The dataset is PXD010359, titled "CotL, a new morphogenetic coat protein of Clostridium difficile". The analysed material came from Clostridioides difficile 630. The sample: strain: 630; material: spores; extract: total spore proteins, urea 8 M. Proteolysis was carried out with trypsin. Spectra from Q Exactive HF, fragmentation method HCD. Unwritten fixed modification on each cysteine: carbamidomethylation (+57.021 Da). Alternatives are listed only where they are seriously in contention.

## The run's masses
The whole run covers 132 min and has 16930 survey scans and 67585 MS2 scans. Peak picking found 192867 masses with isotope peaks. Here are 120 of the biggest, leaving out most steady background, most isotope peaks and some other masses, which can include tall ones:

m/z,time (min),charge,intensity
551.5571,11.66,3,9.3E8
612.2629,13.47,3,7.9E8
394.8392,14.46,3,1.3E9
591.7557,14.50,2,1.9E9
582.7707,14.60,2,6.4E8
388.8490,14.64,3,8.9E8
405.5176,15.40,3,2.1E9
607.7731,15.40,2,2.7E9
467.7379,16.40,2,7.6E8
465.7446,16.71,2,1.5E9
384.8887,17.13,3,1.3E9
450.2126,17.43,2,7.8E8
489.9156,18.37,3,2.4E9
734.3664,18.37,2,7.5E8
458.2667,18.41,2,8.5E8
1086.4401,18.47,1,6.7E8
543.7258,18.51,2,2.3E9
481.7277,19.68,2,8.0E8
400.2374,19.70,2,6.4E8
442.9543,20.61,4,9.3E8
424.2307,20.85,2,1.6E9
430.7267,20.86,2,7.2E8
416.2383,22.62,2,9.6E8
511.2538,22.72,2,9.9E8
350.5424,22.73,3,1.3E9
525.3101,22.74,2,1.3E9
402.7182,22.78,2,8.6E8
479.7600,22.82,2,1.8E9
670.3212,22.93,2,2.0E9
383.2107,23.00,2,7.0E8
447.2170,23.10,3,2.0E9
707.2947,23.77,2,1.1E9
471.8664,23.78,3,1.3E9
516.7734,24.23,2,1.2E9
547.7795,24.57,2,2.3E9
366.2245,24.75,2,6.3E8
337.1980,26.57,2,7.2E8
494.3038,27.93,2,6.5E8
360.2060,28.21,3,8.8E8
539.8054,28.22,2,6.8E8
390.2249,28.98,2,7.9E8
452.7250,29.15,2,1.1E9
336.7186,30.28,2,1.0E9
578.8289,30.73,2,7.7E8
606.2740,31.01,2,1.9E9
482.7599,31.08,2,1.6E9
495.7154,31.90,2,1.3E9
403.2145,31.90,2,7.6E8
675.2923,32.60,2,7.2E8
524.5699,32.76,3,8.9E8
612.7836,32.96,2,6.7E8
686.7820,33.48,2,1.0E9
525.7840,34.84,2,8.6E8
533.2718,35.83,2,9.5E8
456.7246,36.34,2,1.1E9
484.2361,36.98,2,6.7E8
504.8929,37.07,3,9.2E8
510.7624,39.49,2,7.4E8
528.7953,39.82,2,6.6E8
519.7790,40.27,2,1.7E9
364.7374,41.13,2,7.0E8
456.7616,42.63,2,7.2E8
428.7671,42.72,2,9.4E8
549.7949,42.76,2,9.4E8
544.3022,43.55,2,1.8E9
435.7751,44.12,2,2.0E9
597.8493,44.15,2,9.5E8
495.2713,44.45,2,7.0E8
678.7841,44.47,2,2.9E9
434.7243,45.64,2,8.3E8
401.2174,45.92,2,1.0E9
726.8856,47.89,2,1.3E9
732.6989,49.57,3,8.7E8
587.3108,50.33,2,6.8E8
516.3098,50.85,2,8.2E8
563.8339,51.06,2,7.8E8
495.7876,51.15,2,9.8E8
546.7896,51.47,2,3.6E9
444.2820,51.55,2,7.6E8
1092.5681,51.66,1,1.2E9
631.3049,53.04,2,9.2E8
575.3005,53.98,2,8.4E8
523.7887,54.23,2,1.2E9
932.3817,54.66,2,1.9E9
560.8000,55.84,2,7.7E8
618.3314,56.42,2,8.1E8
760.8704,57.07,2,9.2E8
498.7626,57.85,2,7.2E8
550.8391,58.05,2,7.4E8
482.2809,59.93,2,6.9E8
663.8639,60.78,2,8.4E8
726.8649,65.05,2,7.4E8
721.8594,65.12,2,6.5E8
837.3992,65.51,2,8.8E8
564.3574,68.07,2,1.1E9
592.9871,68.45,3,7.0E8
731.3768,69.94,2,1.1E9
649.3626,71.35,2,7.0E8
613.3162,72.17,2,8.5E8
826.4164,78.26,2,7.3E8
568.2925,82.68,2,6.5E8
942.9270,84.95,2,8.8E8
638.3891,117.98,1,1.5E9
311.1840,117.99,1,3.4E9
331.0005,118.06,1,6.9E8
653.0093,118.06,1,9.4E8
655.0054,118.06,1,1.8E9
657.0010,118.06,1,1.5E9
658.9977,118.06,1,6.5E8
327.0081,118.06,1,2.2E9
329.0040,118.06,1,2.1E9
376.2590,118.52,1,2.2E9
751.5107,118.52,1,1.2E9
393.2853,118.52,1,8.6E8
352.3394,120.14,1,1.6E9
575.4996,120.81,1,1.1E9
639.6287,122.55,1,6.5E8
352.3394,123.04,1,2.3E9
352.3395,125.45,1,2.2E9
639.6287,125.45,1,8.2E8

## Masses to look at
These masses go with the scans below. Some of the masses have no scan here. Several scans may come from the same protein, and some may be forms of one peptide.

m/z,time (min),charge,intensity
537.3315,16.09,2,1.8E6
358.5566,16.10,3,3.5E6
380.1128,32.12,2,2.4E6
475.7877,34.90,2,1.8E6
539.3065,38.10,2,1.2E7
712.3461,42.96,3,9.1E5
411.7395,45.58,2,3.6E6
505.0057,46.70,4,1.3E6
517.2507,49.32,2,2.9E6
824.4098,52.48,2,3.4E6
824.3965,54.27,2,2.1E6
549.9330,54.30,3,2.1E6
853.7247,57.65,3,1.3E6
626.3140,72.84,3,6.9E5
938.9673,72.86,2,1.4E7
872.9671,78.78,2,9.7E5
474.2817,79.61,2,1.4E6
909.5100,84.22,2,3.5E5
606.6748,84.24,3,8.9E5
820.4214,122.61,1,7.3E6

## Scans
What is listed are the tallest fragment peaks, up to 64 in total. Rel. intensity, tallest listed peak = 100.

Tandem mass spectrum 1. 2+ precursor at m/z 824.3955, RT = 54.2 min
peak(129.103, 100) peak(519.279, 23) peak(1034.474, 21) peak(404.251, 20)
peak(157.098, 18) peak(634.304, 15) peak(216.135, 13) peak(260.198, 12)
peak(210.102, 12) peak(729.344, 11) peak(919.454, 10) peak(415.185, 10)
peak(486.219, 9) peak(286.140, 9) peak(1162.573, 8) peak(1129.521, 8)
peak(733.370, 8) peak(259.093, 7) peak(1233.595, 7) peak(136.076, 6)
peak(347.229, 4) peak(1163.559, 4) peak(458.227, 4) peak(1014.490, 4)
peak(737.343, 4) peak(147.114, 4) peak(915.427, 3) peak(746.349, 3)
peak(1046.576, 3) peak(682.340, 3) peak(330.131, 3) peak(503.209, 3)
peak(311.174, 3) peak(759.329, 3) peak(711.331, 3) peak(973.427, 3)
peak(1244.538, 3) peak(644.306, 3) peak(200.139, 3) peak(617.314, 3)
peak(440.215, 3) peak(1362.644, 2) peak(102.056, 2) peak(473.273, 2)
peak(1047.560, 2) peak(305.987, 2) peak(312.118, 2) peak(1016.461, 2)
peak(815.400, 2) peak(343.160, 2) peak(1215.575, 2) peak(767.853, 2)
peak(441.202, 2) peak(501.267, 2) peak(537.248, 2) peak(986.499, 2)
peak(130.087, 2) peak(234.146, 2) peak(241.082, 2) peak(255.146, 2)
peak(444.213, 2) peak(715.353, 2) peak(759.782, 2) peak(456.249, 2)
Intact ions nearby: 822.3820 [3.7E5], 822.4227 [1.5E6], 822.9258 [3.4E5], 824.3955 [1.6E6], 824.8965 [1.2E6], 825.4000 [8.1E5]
Putative peptide: GVEEAKDWVDN[+0.9840]GSKL [0.99]
Protein: DUF3787 domain-containing protein (CD630_22451, Q185C1)
Matched peaks: E immonium 102.056, a2+ 129.103, b2+ 157.098, int AK 200.139, int SK 216.135, int EE-H2O 241.082, int EE 259.093, y2+ 260.198, b3+ 286.140, int EEA-H2O 312.118, int EEA 330.131, y3+ 347.229, y4+ 404.251, b4+ 415.185, a5+ 458.227, b5+ 486.219, y5-H2O+ 501.267, y5+ 519.279, y11++ 617.314, y6+ 634.304, b7-H2O+ 711.331, y7-H2O+ 715.353, b7+ 729.344, y7+ 733.370, y13-H2O++ 737.343, y13++ 746.349, parent-H2O++ 815.400, b8+ 915.427, y8+ 919.454, a9+ 986.499, b9+ 1014.490, y9-H2O+ 1016.461, y9+ 1034.474, b10+ 1129.521, y10+ 1162.573, y11+ 1233.595, b11+ 1244.538, y12+ 1362.644

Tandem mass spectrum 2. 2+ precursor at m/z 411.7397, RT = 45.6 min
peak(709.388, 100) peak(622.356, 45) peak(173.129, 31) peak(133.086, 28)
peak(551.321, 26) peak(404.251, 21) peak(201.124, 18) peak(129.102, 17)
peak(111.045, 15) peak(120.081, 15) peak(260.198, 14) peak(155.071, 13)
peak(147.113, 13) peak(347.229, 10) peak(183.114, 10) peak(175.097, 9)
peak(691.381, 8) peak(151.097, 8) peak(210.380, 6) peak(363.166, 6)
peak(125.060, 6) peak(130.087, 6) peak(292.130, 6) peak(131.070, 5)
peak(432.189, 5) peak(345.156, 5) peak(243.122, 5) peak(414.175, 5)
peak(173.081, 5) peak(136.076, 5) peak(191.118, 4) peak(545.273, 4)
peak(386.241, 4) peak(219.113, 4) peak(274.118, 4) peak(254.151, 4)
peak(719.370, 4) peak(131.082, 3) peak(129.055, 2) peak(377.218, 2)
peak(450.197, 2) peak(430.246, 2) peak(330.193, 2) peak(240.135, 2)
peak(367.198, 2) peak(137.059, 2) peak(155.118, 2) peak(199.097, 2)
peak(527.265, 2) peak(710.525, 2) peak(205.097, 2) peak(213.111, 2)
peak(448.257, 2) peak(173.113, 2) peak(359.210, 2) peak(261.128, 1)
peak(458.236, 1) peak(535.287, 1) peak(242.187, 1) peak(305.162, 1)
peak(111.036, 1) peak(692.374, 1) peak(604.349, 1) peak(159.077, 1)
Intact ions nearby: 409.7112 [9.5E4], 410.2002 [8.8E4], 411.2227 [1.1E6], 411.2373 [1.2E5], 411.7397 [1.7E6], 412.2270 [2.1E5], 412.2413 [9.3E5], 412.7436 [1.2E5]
Putative peptide: ISAFGSLK [0.99]
Protein: NAD(P)-binding oxidoreductase,GFO/IDH/MOCA family (CD630_13940, Q18BR4)
Matched peaks: F immonium 120.081, y1-H2O+ 129.102, y1-NH3+ 130.087, int SA-CO 131.082, y1+ 147.113, int SA 159.077, a2+ 173.129, b2-H2O+ 183.114, int AF-CO 191.118, b2+ 201.124, int FG 205.097, int AF 219.113, y2-H2O+ 242.187, b3-H2O+ 254.151, y2+ 260.198, int FGS-H2O 274.118, int FGS 292.130, y3+ 347.229, int SAFG 363.166, y4-H2O+ 386.241, y4+ 404.251, b5-H2O+ 458.236, b6-H2O+ 545.273, y5+ 551.321, y6-H2O+ 604.349, y6+ 622.356, y7-H2O+ 691.381, y7+ 709.388

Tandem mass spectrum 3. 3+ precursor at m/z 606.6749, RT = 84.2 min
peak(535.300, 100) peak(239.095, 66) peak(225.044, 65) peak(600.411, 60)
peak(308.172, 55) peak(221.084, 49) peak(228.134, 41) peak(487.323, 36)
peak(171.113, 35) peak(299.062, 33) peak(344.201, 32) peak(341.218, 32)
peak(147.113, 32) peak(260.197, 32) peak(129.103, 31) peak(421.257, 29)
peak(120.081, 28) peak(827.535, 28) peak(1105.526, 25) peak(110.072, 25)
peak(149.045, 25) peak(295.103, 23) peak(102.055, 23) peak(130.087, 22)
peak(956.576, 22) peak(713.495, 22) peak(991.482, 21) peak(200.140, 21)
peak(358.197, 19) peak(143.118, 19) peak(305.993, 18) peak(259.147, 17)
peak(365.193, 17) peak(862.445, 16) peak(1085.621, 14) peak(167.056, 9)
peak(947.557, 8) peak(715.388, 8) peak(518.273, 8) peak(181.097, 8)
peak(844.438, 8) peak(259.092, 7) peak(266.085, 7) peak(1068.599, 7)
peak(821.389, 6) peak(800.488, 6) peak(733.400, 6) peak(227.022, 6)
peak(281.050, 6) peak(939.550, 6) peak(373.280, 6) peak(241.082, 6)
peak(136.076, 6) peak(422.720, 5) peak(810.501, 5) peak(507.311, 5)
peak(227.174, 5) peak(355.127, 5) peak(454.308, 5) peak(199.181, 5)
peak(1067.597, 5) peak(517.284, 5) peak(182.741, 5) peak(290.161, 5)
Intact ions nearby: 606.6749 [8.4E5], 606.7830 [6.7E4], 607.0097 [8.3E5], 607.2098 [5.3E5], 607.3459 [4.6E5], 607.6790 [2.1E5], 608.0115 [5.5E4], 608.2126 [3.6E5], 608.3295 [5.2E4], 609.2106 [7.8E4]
Putative peptide: AVHINPTEENLLNILK [0.99]
Protein: NAD(P)-binding oxidoreductase,GFO/IDH/MOCA family (CD630_13940, Q18BR4)
Matched peaks: E immonium 102.055, H immonium 110.072, y1-H2O+ 129.103, y1-NH3+ 130.087, a2+ 143.118, y1+ 147.113, b2+ 171.113, int LL-CO 199.181, int IN-CO 200.140, int LL 227.174, int IN 228.134, int EE-H2O 241.082, int EE 259.092, b5-H2O++ 259.147, y2+ 260.197, b3-H2O+ 290.161, b3+ 308.172, int NLL 341.218, b7-H2O++ 358.197, int HIN 365.193, y3+ 373.280, b4+ 421.257, b8-H2O++ 422.720, y4+ 487.323, b5-H2O+ 517.284, b5-NH3+ 518.273, b5+ 535.300, y5+ 600.411, y6+ 713.495, b7-H2O+ 715.388, b7+ 733.400, y7-NH3+ 810.501, y7+ 827.535, b8-H2O+ 844.438, b8+ 862.445, y8-NH3+ 939.550, y8+ 956.576, b9+ 991.482, y9-H2O+ 1067.597, y9-NH3+ 1068.599, y9+ 1085.621, b10+ 1105.526

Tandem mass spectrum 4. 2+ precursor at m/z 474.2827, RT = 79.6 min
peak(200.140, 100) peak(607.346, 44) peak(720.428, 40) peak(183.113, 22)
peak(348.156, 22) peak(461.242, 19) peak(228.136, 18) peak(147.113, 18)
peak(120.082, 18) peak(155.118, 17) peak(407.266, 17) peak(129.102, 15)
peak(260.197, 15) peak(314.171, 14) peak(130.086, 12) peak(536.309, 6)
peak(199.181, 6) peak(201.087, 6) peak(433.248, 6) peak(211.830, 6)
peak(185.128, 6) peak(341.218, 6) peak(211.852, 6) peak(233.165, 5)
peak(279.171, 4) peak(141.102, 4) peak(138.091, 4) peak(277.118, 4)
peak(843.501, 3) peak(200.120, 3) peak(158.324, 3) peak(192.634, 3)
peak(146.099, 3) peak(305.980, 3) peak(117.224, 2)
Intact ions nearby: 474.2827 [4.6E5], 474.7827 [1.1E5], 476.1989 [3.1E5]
Putative peptide: NLIAEFIK [0.99]
Protein: NAD(P)-binding oxidoreductase,GFO/IDH/MOCA family (CD630_13940, Q18BR4)
Matched peaks: F immonium 120.082, y1-H2O+ 129.102, y1-NH3+ 130.086, y1+ 147.113, int IA 185.128, a2+ 200.140, int AE 201.087, b2+ 228.136, y2+ 260.197, int EF 277.118, int IAE 314.171, b3+ 341.218, int AEF 348.156, y3+ 407.266, int IAEF 461.242, y4+ 536.309, y5+ 607.346, y6+ 720.428

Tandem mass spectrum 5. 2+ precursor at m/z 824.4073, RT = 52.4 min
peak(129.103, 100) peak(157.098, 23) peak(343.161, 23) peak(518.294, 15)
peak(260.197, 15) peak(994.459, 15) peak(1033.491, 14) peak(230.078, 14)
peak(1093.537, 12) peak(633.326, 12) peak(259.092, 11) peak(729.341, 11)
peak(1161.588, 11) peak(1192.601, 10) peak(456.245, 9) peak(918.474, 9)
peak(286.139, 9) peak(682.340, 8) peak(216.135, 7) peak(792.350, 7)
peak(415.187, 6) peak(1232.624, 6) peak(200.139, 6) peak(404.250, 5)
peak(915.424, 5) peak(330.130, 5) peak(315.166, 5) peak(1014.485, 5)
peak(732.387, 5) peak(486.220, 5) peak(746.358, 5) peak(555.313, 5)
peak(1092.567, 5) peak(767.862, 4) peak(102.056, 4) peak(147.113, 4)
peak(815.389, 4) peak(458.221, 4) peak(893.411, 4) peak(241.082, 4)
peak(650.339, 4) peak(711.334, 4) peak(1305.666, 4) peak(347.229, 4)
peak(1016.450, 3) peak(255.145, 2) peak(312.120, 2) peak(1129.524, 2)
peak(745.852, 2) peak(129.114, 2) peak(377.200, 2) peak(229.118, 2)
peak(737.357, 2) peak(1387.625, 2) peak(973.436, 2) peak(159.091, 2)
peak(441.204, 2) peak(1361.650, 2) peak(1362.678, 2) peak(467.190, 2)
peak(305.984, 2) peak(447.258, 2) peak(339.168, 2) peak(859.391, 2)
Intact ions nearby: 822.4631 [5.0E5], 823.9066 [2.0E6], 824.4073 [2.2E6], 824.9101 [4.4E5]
Putative peptide: GVEEAKDWVDNGSKL isolated at M+1 [0.99]
Protein: DUF3787 domain-containing protein (CD630_22451, Q185C1)
Matched peaks: E immonium 102.056, a2+ 129.103, b2+ 157.098, W immonium 159.091, int AK 200.139, int SK 216.135, int VE 229.118, int DN 230.078, int EE-H2O 241.082, int EE 259.092, y2+ 260.197, b3+ 286.139, int EEA-H2O 312.120, int AKD 315.166, int EEA 330.130, y3+ 347.229, y4+ 404.250, b4+ 415.187, b8++ 458.221, b5+ 486.220, y5+ 518.294, y6+ 633.326, b7-H2O+ 711.334, b7+ 729.341, y7+ 732.387, y13-NH3++ 737.357, y13++ 745.852, y13++ isotope 746.358, parent-NH3++ 815.389, b8+ 915.424, y8+ 918.474, b9+ 1014.485, y9-NH3+ 1016.450, y9+ 1033.491, b10+ 1129.524, y10+ 1161.588, y11+ 1232.624, y12+ 1361.650, b13+ 1387.625

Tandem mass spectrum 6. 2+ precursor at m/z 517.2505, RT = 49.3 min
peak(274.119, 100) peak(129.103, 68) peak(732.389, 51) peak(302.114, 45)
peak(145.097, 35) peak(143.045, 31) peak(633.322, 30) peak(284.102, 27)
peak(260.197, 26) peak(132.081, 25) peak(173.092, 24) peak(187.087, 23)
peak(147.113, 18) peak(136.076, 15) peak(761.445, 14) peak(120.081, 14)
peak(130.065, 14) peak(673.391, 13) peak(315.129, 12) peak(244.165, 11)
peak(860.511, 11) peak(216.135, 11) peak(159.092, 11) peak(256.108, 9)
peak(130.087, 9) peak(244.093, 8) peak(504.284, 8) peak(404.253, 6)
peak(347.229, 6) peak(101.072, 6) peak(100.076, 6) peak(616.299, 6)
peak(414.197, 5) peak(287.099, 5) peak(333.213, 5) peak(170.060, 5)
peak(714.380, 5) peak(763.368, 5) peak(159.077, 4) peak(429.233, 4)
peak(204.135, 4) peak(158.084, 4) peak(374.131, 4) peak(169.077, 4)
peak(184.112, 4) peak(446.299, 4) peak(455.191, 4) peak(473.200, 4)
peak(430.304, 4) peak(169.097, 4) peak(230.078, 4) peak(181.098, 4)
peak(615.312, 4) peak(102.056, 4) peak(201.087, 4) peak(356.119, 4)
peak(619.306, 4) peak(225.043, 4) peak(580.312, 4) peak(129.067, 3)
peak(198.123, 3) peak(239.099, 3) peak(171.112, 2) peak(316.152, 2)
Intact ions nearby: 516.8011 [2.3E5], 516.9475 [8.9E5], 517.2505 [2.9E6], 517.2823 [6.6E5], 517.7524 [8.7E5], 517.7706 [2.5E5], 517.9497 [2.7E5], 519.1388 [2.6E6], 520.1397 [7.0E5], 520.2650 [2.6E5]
Relative to scan 1, this peptide measures about 614.29 Da lighter. Recurring here: that scan's y2+, y3+ and y4+.
Putative peptide: DWVDNGSKL [0.90]
Protein: DUF3787 domain-containing protein (CD630_22451, Q185C1)
Matched peaks: W immonium 159.092, y2+ 260.197, a2+ 274.119, b2-H2O+ 284.102, int DNG 287.099, b2+ 302.114, y3+ 347.229, int DNGS 374.131, y4+ 404.253, y6-H2O+ 615.312, y6-NH3+ 616.299, y6+ 633.322, y7-H2O+ 714.380, y7+ 732.389

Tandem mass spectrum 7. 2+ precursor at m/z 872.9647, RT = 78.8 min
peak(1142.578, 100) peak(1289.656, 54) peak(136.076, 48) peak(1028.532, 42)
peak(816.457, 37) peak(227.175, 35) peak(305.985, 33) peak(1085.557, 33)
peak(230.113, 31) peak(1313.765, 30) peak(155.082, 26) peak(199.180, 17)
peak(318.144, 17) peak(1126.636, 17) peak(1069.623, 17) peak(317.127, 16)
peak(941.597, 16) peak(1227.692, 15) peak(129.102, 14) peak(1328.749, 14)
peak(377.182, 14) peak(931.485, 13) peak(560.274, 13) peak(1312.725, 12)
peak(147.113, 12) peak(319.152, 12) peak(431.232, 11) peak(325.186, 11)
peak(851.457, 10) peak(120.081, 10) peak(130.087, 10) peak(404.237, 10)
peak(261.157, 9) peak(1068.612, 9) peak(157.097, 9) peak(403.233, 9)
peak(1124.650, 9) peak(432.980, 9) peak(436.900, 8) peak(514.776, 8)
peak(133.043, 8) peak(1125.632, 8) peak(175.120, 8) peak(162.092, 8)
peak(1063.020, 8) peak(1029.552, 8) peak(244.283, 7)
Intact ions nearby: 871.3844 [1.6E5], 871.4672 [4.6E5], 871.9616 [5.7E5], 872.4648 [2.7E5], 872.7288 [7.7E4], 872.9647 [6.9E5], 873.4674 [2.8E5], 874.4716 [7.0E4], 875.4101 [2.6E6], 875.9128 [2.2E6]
Putative peptide: no reliable match

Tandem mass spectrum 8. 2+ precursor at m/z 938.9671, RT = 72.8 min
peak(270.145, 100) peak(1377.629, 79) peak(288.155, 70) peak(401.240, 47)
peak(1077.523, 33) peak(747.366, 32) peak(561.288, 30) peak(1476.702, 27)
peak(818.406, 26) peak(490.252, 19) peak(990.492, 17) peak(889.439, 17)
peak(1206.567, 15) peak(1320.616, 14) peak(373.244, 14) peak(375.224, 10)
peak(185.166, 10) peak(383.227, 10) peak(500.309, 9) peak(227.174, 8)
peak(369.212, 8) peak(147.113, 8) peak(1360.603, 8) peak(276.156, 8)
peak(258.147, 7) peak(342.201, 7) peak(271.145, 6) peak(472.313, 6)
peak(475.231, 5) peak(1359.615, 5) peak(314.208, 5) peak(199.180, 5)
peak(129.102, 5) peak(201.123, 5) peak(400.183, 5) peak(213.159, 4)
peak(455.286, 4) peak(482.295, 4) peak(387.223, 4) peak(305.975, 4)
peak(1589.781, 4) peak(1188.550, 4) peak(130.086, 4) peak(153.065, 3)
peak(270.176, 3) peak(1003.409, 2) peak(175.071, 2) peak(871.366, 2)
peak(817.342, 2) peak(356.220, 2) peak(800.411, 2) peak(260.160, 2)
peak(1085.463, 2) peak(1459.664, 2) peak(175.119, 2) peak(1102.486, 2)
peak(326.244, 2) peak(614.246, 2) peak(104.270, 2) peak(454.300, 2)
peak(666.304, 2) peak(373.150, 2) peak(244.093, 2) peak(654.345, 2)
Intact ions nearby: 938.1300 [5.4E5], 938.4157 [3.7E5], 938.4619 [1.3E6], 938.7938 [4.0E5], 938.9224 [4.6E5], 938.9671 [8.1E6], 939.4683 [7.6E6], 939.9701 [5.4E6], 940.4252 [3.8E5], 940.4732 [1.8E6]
Putative peptide: SSLLVGNESTAAWADVEK [0.99]
Protein: DUF3787 domain-containing protein (CD630_22451, Q185C1)
Matched peaks: y1-H2O+ 129.102, y1-NH3+ 130.086, y1+ 147.113, b2+ 175.071, int LV-CO 185.166, int LL-CO 199.180, int SL 201.123, int LV 213.159, int LL 227.174, int NE 244.093, y2-H2O+ 258.147, a3+ 260.160, b3-H2O+ 270.145, y2+ 276.156, b3+ 288.155, int SLL 314.208, int LLV 326.244, int WAD 373.150, a4+ 373.244, y3+ 375.224, b4-H2O+ 383.227, int VGNE 400.183, b4+ 401.240, a5+ 472.313, b5-H2O+ 482.295, y4+ 490.252, b5+ 500.309, y5+ 561.288, b7-NH3+ 654.345, y6+ 747.366, b8+ 800.411, y7+ 818.406, y8+ 889.439, y9+ 990.492, y10+ 1077.523, y11-H2O+ 1188.550, y11+ 1206.567, y12+ 1320.616, y13-H2O+ 1359.615, y13-NH3+ 1360.603, y13+ 1377.629, y14-NH3+ 1459.664, y14+ 1476.702, y15+ 1589.781

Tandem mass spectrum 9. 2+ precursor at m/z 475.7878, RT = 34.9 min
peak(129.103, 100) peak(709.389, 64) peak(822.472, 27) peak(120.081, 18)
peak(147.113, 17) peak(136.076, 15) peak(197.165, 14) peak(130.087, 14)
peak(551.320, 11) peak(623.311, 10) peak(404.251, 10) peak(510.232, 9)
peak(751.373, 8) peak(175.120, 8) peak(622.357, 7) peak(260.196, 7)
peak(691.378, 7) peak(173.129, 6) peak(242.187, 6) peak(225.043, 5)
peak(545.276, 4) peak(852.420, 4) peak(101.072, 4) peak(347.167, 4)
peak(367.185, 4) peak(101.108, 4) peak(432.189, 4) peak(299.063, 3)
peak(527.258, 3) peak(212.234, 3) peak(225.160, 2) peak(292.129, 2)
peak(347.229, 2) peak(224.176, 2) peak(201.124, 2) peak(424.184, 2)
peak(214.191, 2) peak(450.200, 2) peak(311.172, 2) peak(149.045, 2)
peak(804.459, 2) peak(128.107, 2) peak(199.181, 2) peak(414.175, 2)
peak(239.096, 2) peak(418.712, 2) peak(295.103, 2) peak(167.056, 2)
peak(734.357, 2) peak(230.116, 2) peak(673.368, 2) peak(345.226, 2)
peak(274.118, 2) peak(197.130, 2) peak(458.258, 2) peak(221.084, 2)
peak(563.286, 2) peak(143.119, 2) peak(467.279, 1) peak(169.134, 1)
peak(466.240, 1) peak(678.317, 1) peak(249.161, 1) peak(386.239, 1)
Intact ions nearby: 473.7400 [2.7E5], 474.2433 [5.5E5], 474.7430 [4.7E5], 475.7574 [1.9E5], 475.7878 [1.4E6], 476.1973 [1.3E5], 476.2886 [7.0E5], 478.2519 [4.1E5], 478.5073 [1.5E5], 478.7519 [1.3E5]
Against scan 2, the neutral mass is about 128.10 Da heavier. The peaks in common include that scan's y1+, y2+, y3+, y4+, y5+, y6+ and y7+.
Putative peptide: KISAFGSLK [0.99]
Protein: NAD(P)-binding oxidoreductase,GFO/IDH/MOCA family (CD630_13940, Q18BR4)
Matched peaks: a1+ 101.108, F immonium 120.081, y1-H2O+ 129.103, y1-NH3+ 130.087, y1+ 147.113, int IS-CO 173.129, int IS 201.124, a2+ 214.191, b2-H2O+ 224.176, b2-NH3+ 225.160, b2+ 242.187, y2+ 260.196, int FGS-H2O 274.118, int FGS 292.129, y3+ 347.229, y4-H2O+ 386.239, y4+ 404.251, parent-NH3++ 467.279, y5+ 551.320, y6+ 622.357, b7-H2O+ 673.368, b7+ 691.378, y7+ 709.389, b8+ 804.459, y8+ 822.472

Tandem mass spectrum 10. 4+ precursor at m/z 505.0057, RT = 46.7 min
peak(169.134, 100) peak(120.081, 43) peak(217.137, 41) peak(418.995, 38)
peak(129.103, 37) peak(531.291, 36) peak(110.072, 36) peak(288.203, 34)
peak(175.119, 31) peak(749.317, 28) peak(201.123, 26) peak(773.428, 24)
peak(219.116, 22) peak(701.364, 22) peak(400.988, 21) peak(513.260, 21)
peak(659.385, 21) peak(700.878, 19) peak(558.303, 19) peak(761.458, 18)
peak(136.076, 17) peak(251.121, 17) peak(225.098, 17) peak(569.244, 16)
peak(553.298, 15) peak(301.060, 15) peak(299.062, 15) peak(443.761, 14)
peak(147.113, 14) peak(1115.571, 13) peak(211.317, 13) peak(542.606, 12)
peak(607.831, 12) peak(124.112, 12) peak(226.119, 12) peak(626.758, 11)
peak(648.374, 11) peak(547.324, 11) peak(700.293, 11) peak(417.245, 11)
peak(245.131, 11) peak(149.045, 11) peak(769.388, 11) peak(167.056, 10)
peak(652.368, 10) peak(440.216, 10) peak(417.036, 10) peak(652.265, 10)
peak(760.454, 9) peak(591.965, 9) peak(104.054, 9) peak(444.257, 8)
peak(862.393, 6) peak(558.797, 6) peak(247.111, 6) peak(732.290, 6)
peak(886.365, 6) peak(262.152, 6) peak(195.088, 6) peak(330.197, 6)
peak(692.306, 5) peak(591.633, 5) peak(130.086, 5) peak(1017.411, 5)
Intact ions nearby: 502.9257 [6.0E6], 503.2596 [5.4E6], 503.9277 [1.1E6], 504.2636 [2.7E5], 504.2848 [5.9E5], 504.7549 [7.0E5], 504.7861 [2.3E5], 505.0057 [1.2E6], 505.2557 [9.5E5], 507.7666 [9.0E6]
Putative peptide: LMFSHGEVGGDLNKNEIR isolated at M+1 [0.99]
Protein: NAD(P)-binding oxidoreductase,GFO/IDH/MOCA family (CD630_13940, Q18BR4)
Matched peaks: M immonium 104.054, H immonium 110.072, F immonium 120.081, y1+ 175.119, a2+ 217.137, b2+ 245.131, y2+ 288.203, y5++ 330.197, y3+ 417.245, y7++ 443.761, y14+++ 513.260, y4+ 531.291, y10++ 558.303, y11++ 607.831, y5+ 659.385, y14++ 769.388, y6+ 773.428, y10+ 1115.571

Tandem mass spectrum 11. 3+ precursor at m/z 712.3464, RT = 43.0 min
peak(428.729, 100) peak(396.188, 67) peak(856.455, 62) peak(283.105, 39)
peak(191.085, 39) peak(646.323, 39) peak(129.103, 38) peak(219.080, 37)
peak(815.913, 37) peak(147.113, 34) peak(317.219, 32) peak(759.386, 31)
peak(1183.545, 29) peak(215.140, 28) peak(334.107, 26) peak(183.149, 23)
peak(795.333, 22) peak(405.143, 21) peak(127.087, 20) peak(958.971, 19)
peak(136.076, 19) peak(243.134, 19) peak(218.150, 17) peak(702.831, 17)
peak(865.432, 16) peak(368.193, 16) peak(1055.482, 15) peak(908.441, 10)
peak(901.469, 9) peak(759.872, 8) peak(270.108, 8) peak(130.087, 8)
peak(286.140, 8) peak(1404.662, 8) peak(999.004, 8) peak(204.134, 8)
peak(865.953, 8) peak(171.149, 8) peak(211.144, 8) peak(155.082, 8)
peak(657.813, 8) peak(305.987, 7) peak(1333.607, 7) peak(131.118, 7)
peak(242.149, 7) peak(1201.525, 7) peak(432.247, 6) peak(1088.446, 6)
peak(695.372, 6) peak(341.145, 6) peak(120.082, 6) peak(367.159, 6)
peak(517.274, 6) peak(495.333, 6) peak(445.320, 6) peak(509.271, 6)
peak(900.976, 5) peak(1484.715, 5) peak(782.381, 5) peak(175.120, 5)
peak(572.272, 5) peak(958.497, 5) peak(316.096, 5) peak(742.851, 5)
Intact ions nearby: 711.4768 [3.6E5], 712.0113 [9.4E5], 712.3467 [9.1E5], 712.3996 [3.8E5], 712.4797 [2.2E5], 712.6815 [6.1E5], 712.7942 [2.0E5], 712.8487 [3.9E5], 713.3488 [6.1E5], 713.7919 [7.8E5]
Putative peptide: M[+15.9949]ADAVIIATNDDRHYDVAK isolated at M+1 [0.99]
Protein: NAD(P)-binding oxidoreductase,GFO/IDH/MOCA family (CD630_13940, Q18BR4)
Matched peaks: y1-H2O+ 129.103, y1-NH3+ 130.087, Y immonium 136.076, y1+ 147.113, b2-CH4SO+ 155.082, a2+ 191.085, y2+ 218.150, b2+ 219.080, b3-CH4SO+ 270.108, int DAV 286.140, b3-H2O+ 316.096, y3+ 317.219, b3+ 334.107, b4-CH4SO+ 341.145, b4+ 405.143, y4+ 432.247, y12++ 702.831, y14++ 815.913, y15-H2O++ 856.455, y16++ 900.976, y11+ 1333.607, y12+ 1404.662

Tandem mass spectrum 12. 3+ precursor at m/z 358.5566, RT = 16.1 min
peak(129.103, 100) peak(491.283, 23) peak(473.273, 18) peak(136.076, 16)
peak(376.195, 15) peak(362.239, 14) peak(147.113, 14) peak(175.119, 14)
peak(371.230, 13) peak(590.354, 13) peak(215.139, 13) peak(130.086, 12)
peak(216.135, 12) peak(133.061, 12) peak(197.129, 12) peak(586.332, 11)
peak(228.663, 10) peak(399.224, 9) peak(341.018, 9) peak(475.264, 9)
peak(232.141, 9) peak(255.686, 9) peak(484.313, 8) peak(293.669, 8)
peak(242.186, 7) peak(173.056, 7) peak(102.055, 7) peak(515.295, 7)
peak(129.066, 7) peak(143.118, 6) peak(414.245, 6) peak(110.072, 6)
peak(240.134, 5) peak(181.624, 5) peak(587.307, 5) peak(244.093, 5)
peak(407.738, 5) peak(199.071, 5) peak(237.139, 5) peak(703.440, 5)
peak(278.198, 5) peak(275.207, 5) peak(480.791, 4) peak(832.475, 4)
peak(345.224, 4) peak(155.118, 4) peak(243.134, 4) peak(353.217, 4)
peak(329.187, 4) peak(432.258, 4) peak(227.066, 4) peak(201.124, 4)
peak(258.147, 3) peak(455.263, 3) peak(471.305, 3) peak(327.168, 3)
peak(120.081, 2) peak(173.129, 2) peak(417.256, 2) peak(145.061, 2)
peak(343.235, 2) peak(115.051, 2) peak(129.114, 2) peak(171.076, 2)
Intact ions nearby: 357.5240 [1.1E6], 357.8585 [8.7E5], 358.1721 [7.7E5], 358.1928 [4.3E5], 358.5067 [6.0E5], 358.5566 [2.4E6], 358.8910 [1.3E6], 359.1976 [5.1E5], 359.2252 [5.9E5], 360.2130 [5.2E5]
Putative peptide: LKEIVESKK [0.99]
Protein: NAD(P)-binding oxidoreductase,GFO/IDH/MOCA family (CD630_13940, Q18BR4)
Matched peaks: E immonium 102.055, y1-H2O+ 129.103, y1-NH3+ 130.086, y1+ 147.113, y3++ 181.624, y4-H2O++ 237.139, b2+ 242.186, y2+ 275.207, a3+ 343.235, b3-H2O+ 353.217, y3+ 362.239, b3+ 371.230, y7-H2O++ 407.738, y4-H2O+ 473.273, y8++ 480.791, b4+ 484.313, y4+ 491.283, y5+ 590.354, y6+ 703.440, y7+ 832.475

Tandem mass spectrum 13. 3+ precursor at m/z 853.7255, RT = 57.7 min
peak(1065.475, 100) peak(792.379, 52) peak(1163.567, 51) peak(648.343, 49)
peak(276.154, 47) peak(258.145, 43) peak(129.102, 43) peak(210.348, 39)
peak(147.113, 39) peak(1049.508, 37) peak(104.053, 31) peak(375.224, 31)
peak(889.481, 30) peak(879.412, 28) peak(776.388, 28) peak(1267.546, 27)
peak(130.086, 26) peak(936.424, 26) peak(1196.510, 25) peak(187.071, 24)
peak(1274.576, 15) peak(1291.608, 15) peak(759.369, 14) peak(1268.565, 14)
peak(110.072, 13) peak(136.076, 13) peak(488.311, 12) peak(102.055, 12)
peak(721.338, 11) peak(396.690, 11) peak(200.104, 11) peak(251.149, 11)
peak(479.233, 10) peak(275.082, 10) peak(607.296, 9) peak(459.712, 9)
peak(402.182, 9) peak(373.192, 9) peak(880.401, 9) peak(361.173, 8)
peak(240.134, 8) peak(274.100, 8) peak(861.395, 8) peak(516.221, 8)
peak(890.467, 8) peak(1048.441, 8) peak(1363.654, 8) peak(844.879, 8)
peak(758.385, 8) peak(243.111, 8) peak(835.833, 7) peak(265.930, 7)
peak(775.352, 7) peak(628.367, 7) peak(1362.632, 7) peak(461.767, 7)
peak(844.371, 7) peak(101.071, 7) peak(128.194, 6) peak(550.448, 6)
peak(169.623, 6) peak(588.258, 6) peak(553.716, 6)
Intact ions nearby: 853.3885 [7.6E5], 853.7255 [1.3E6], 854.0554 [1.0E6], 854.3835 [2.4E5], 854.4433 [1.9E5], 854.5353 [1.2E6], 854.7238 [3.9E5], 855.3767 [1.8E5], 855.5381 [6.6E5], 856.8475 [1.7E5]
Putative peptide: HLNNQNASGEMAQNCLQCLVEK isolated at M+1 [0.99]
Protein: NAD(P)-binding oxidoreductase,GFO/IDH/MOCA family (CD630_13940, Q18BR4)
Matched peaks: Q immonium 101.071, E immonium 102.055, M immonium 104.053, H immonium 110.072, y1-H2O+ 129.102, y1-NH3+ 130.086, y1+ 147.113, int GE 187.071, int AQ 200.104, int NQ 243.111, b2+ 251.149, y2-H2O+ 258.145, int NC 275.082, y2+ 276.154, b6++ 361.173, int CLV 373.192, y3+ 375.224, b7++ 396.690, int CLQ 402.182, b9-H2O++ 459.712, b4+ 479.233, y4+ 488.311, int QNCL 516.221, b5+ 607.296, y5+ 648.343, b6+ 721.338, y6-H2O+ 758.385, y6-NH3+ 759.369, b7-NH3+ 775.352, y6+ 776.388, b7+ 792.379, b8-H2O+ 861.395, b8+ 879.412, y7+ 889.481, b9+ 936.424, b10-NH3+ 1048.441, y8+ 1049.508, b10+ 1065.475, y9+ 1163.567, b11+ 1196.510, b12+ 1267.546, y10-NH3+ 1274.576, y10+ 1291.608, y11+ 1362.632

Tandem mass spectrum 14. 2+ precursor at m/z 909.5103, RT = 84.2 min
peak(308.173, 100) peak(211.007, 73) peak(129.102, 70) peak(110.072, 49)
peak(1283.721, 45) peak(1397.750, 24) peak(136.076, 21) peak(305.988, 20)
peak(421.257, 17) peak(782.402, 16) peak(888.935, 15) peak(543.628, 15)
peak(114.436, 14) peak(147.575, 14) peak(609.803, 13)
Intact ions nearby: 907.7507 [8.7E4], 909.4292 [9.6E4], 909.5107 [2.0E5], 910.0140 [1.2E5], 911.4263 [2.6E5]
Putative peptide: AVHINPTEENLLNILK [0.90]
Protein: NAD(P)-binding oxidoreductase,GFO/IDH/MOCA family (CD630_13940, Q18BR4)
Matched peaks: H immonium 110.072, y1-H2O+ 129.102, b3+ 308.173, b4+ 421.257, b11++ 609.803, y11+ 1283.721, y12+ 1397.750

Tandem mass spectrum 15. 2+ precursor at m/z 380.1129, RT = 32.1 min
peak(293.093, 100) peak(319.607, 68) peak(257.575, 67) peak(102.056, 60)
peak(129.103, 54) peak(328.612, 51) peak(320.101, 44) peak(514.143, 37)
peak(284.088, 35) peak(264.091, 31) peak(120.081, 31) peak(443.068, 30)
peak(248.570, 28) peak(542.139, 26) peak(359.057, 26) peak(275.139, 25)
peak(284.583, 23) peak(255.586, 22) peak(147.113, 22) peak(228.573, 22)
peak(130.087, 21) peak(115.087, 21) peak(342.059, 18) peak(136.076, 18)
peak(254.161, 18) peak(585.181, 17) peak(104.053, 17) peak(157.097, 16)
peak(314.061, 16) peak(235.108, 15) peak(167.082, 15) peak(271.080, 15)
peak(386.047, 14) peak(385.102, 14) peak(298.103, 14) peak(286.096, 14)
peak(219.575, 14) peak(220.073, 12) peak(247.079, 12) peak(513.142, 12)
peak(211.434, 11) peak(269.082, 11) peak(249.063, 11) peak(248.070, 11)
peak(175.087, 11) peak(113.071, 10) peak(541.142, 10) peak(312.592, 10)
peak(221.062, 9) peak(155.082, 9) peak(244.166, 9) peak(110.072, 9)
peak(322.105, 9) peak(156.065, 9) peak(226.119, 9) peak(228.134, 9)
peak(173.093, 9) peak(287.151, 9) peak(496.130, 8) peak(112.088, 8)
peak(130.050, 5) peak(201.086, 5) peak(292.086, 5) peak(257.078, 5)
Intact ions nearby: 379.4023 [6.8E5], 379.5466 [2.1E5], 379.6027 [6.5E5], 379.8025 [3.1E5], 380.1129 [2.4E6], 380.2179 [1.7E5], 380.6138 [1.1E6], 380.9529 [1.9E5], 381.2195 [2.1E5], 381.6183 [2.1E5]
Putative peptide: not identified

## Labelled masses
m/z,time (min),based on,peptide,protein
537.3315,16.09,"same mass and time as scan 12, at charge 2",LKEIVESKK,"NAD(P)-binding oxidoreductase,GFO/IDH/MOCA family (Q18BR4)"
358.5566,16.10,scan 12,LKEIVESKK,"NAD(P)-binding oxidoreductase,GFO/IDH/MOCA family (Q18BR4)"
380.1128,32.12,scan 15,no label,-
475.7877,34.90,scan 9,KISAFGSLK,"NAD(P)-binding oxidoreductase,GFO/IDH/MOCA family (Q18BR4)"
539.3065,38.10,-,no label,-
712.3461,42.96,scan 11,M[+15.9949]ADAVIIATNDDRHYDVAK isolated at M+1,"NAD(P)-binding oxidoreductase,GFO/IDH/MOCA family (Q18BR4)"
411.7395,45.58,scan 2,ISAFGSLK,"NAD(P)-binding oxidoreductase,GFO/IDH/MOCA family (Q18BR4)"
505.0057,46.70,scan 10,LMFSHGEVGGDLNKNEIR isolated at M+1,"NAD(P)-binding oxidoreductase,GFO/IDH/MOCA family (Q18BR4)"
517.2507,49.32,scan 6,DWVDNGSKL,DUF3787 domain-containing protein (Q185C1)
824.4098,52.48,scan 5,GVEEAKDWVDNGSKL isolated at M+1,DUF3787 domain-containing protein (Q185C1)
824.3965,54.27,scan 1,GVEEAKDWVDN[+0.9840]GSKL,DUF3787 domain-containing protein (Q185C1)
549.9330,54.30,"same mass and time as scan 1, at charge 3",GVEEAKDWVDN[+0.9840]GSKL,DUF3787 domain-containing protein (Q185C1)
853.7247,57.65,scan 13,HLNNQNASGEMAQNCLQCLVEK isolated at M+1,"NAD(P)-binding oxidoreductase,GFO/IDH/MOCA family (Q18BR4)"
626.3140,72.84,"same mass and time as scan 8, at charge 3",SSLLVGNESTAAWADVEK,DUF3787 domain-containing protein (Q185C1)
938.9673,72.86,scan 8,SSLLVGNESTAAWADVEK,DUF3787 domain-containing protein (Q185C1)
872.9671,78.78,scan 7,no label,-
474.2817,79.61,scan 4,NLIAEFIK,"NAD(P)-binding oxidoreductase,GFO/IDH/MOCA family (Q18BR4)"
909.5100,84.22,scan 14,AVHINPTEENLLNILK,"NAD(P)-binding oxidoreductase,GFO/IDH/MOCA family (Q18BR4)"
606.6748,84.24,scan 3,AVHINPTEENLLNILK,"NAD(P)-binding oxidoreductase,GFO/IDH/MOCA family (Q18BR4)"
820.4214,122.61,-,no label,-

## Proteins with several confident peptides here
- Scans 1, 5, 6 and 8: 3 peptides of DUF3787 domain-containing protein (CD630_22451, Q185C1). These scans cover residues 19-36 and 50-64 of its 64 residues.
- Scans 2, 3, 4, 9, 10, 11, 12, 13 and 14: 8 peptides of NAD(P)-binding oxidoreductase,GFO/IDH/MOCA family (CD630_13940, Q18BR4). These scans cover residues 70-88, 140-148, 206-236, 256-271, 319-336 and 363-370 of its 428 residues.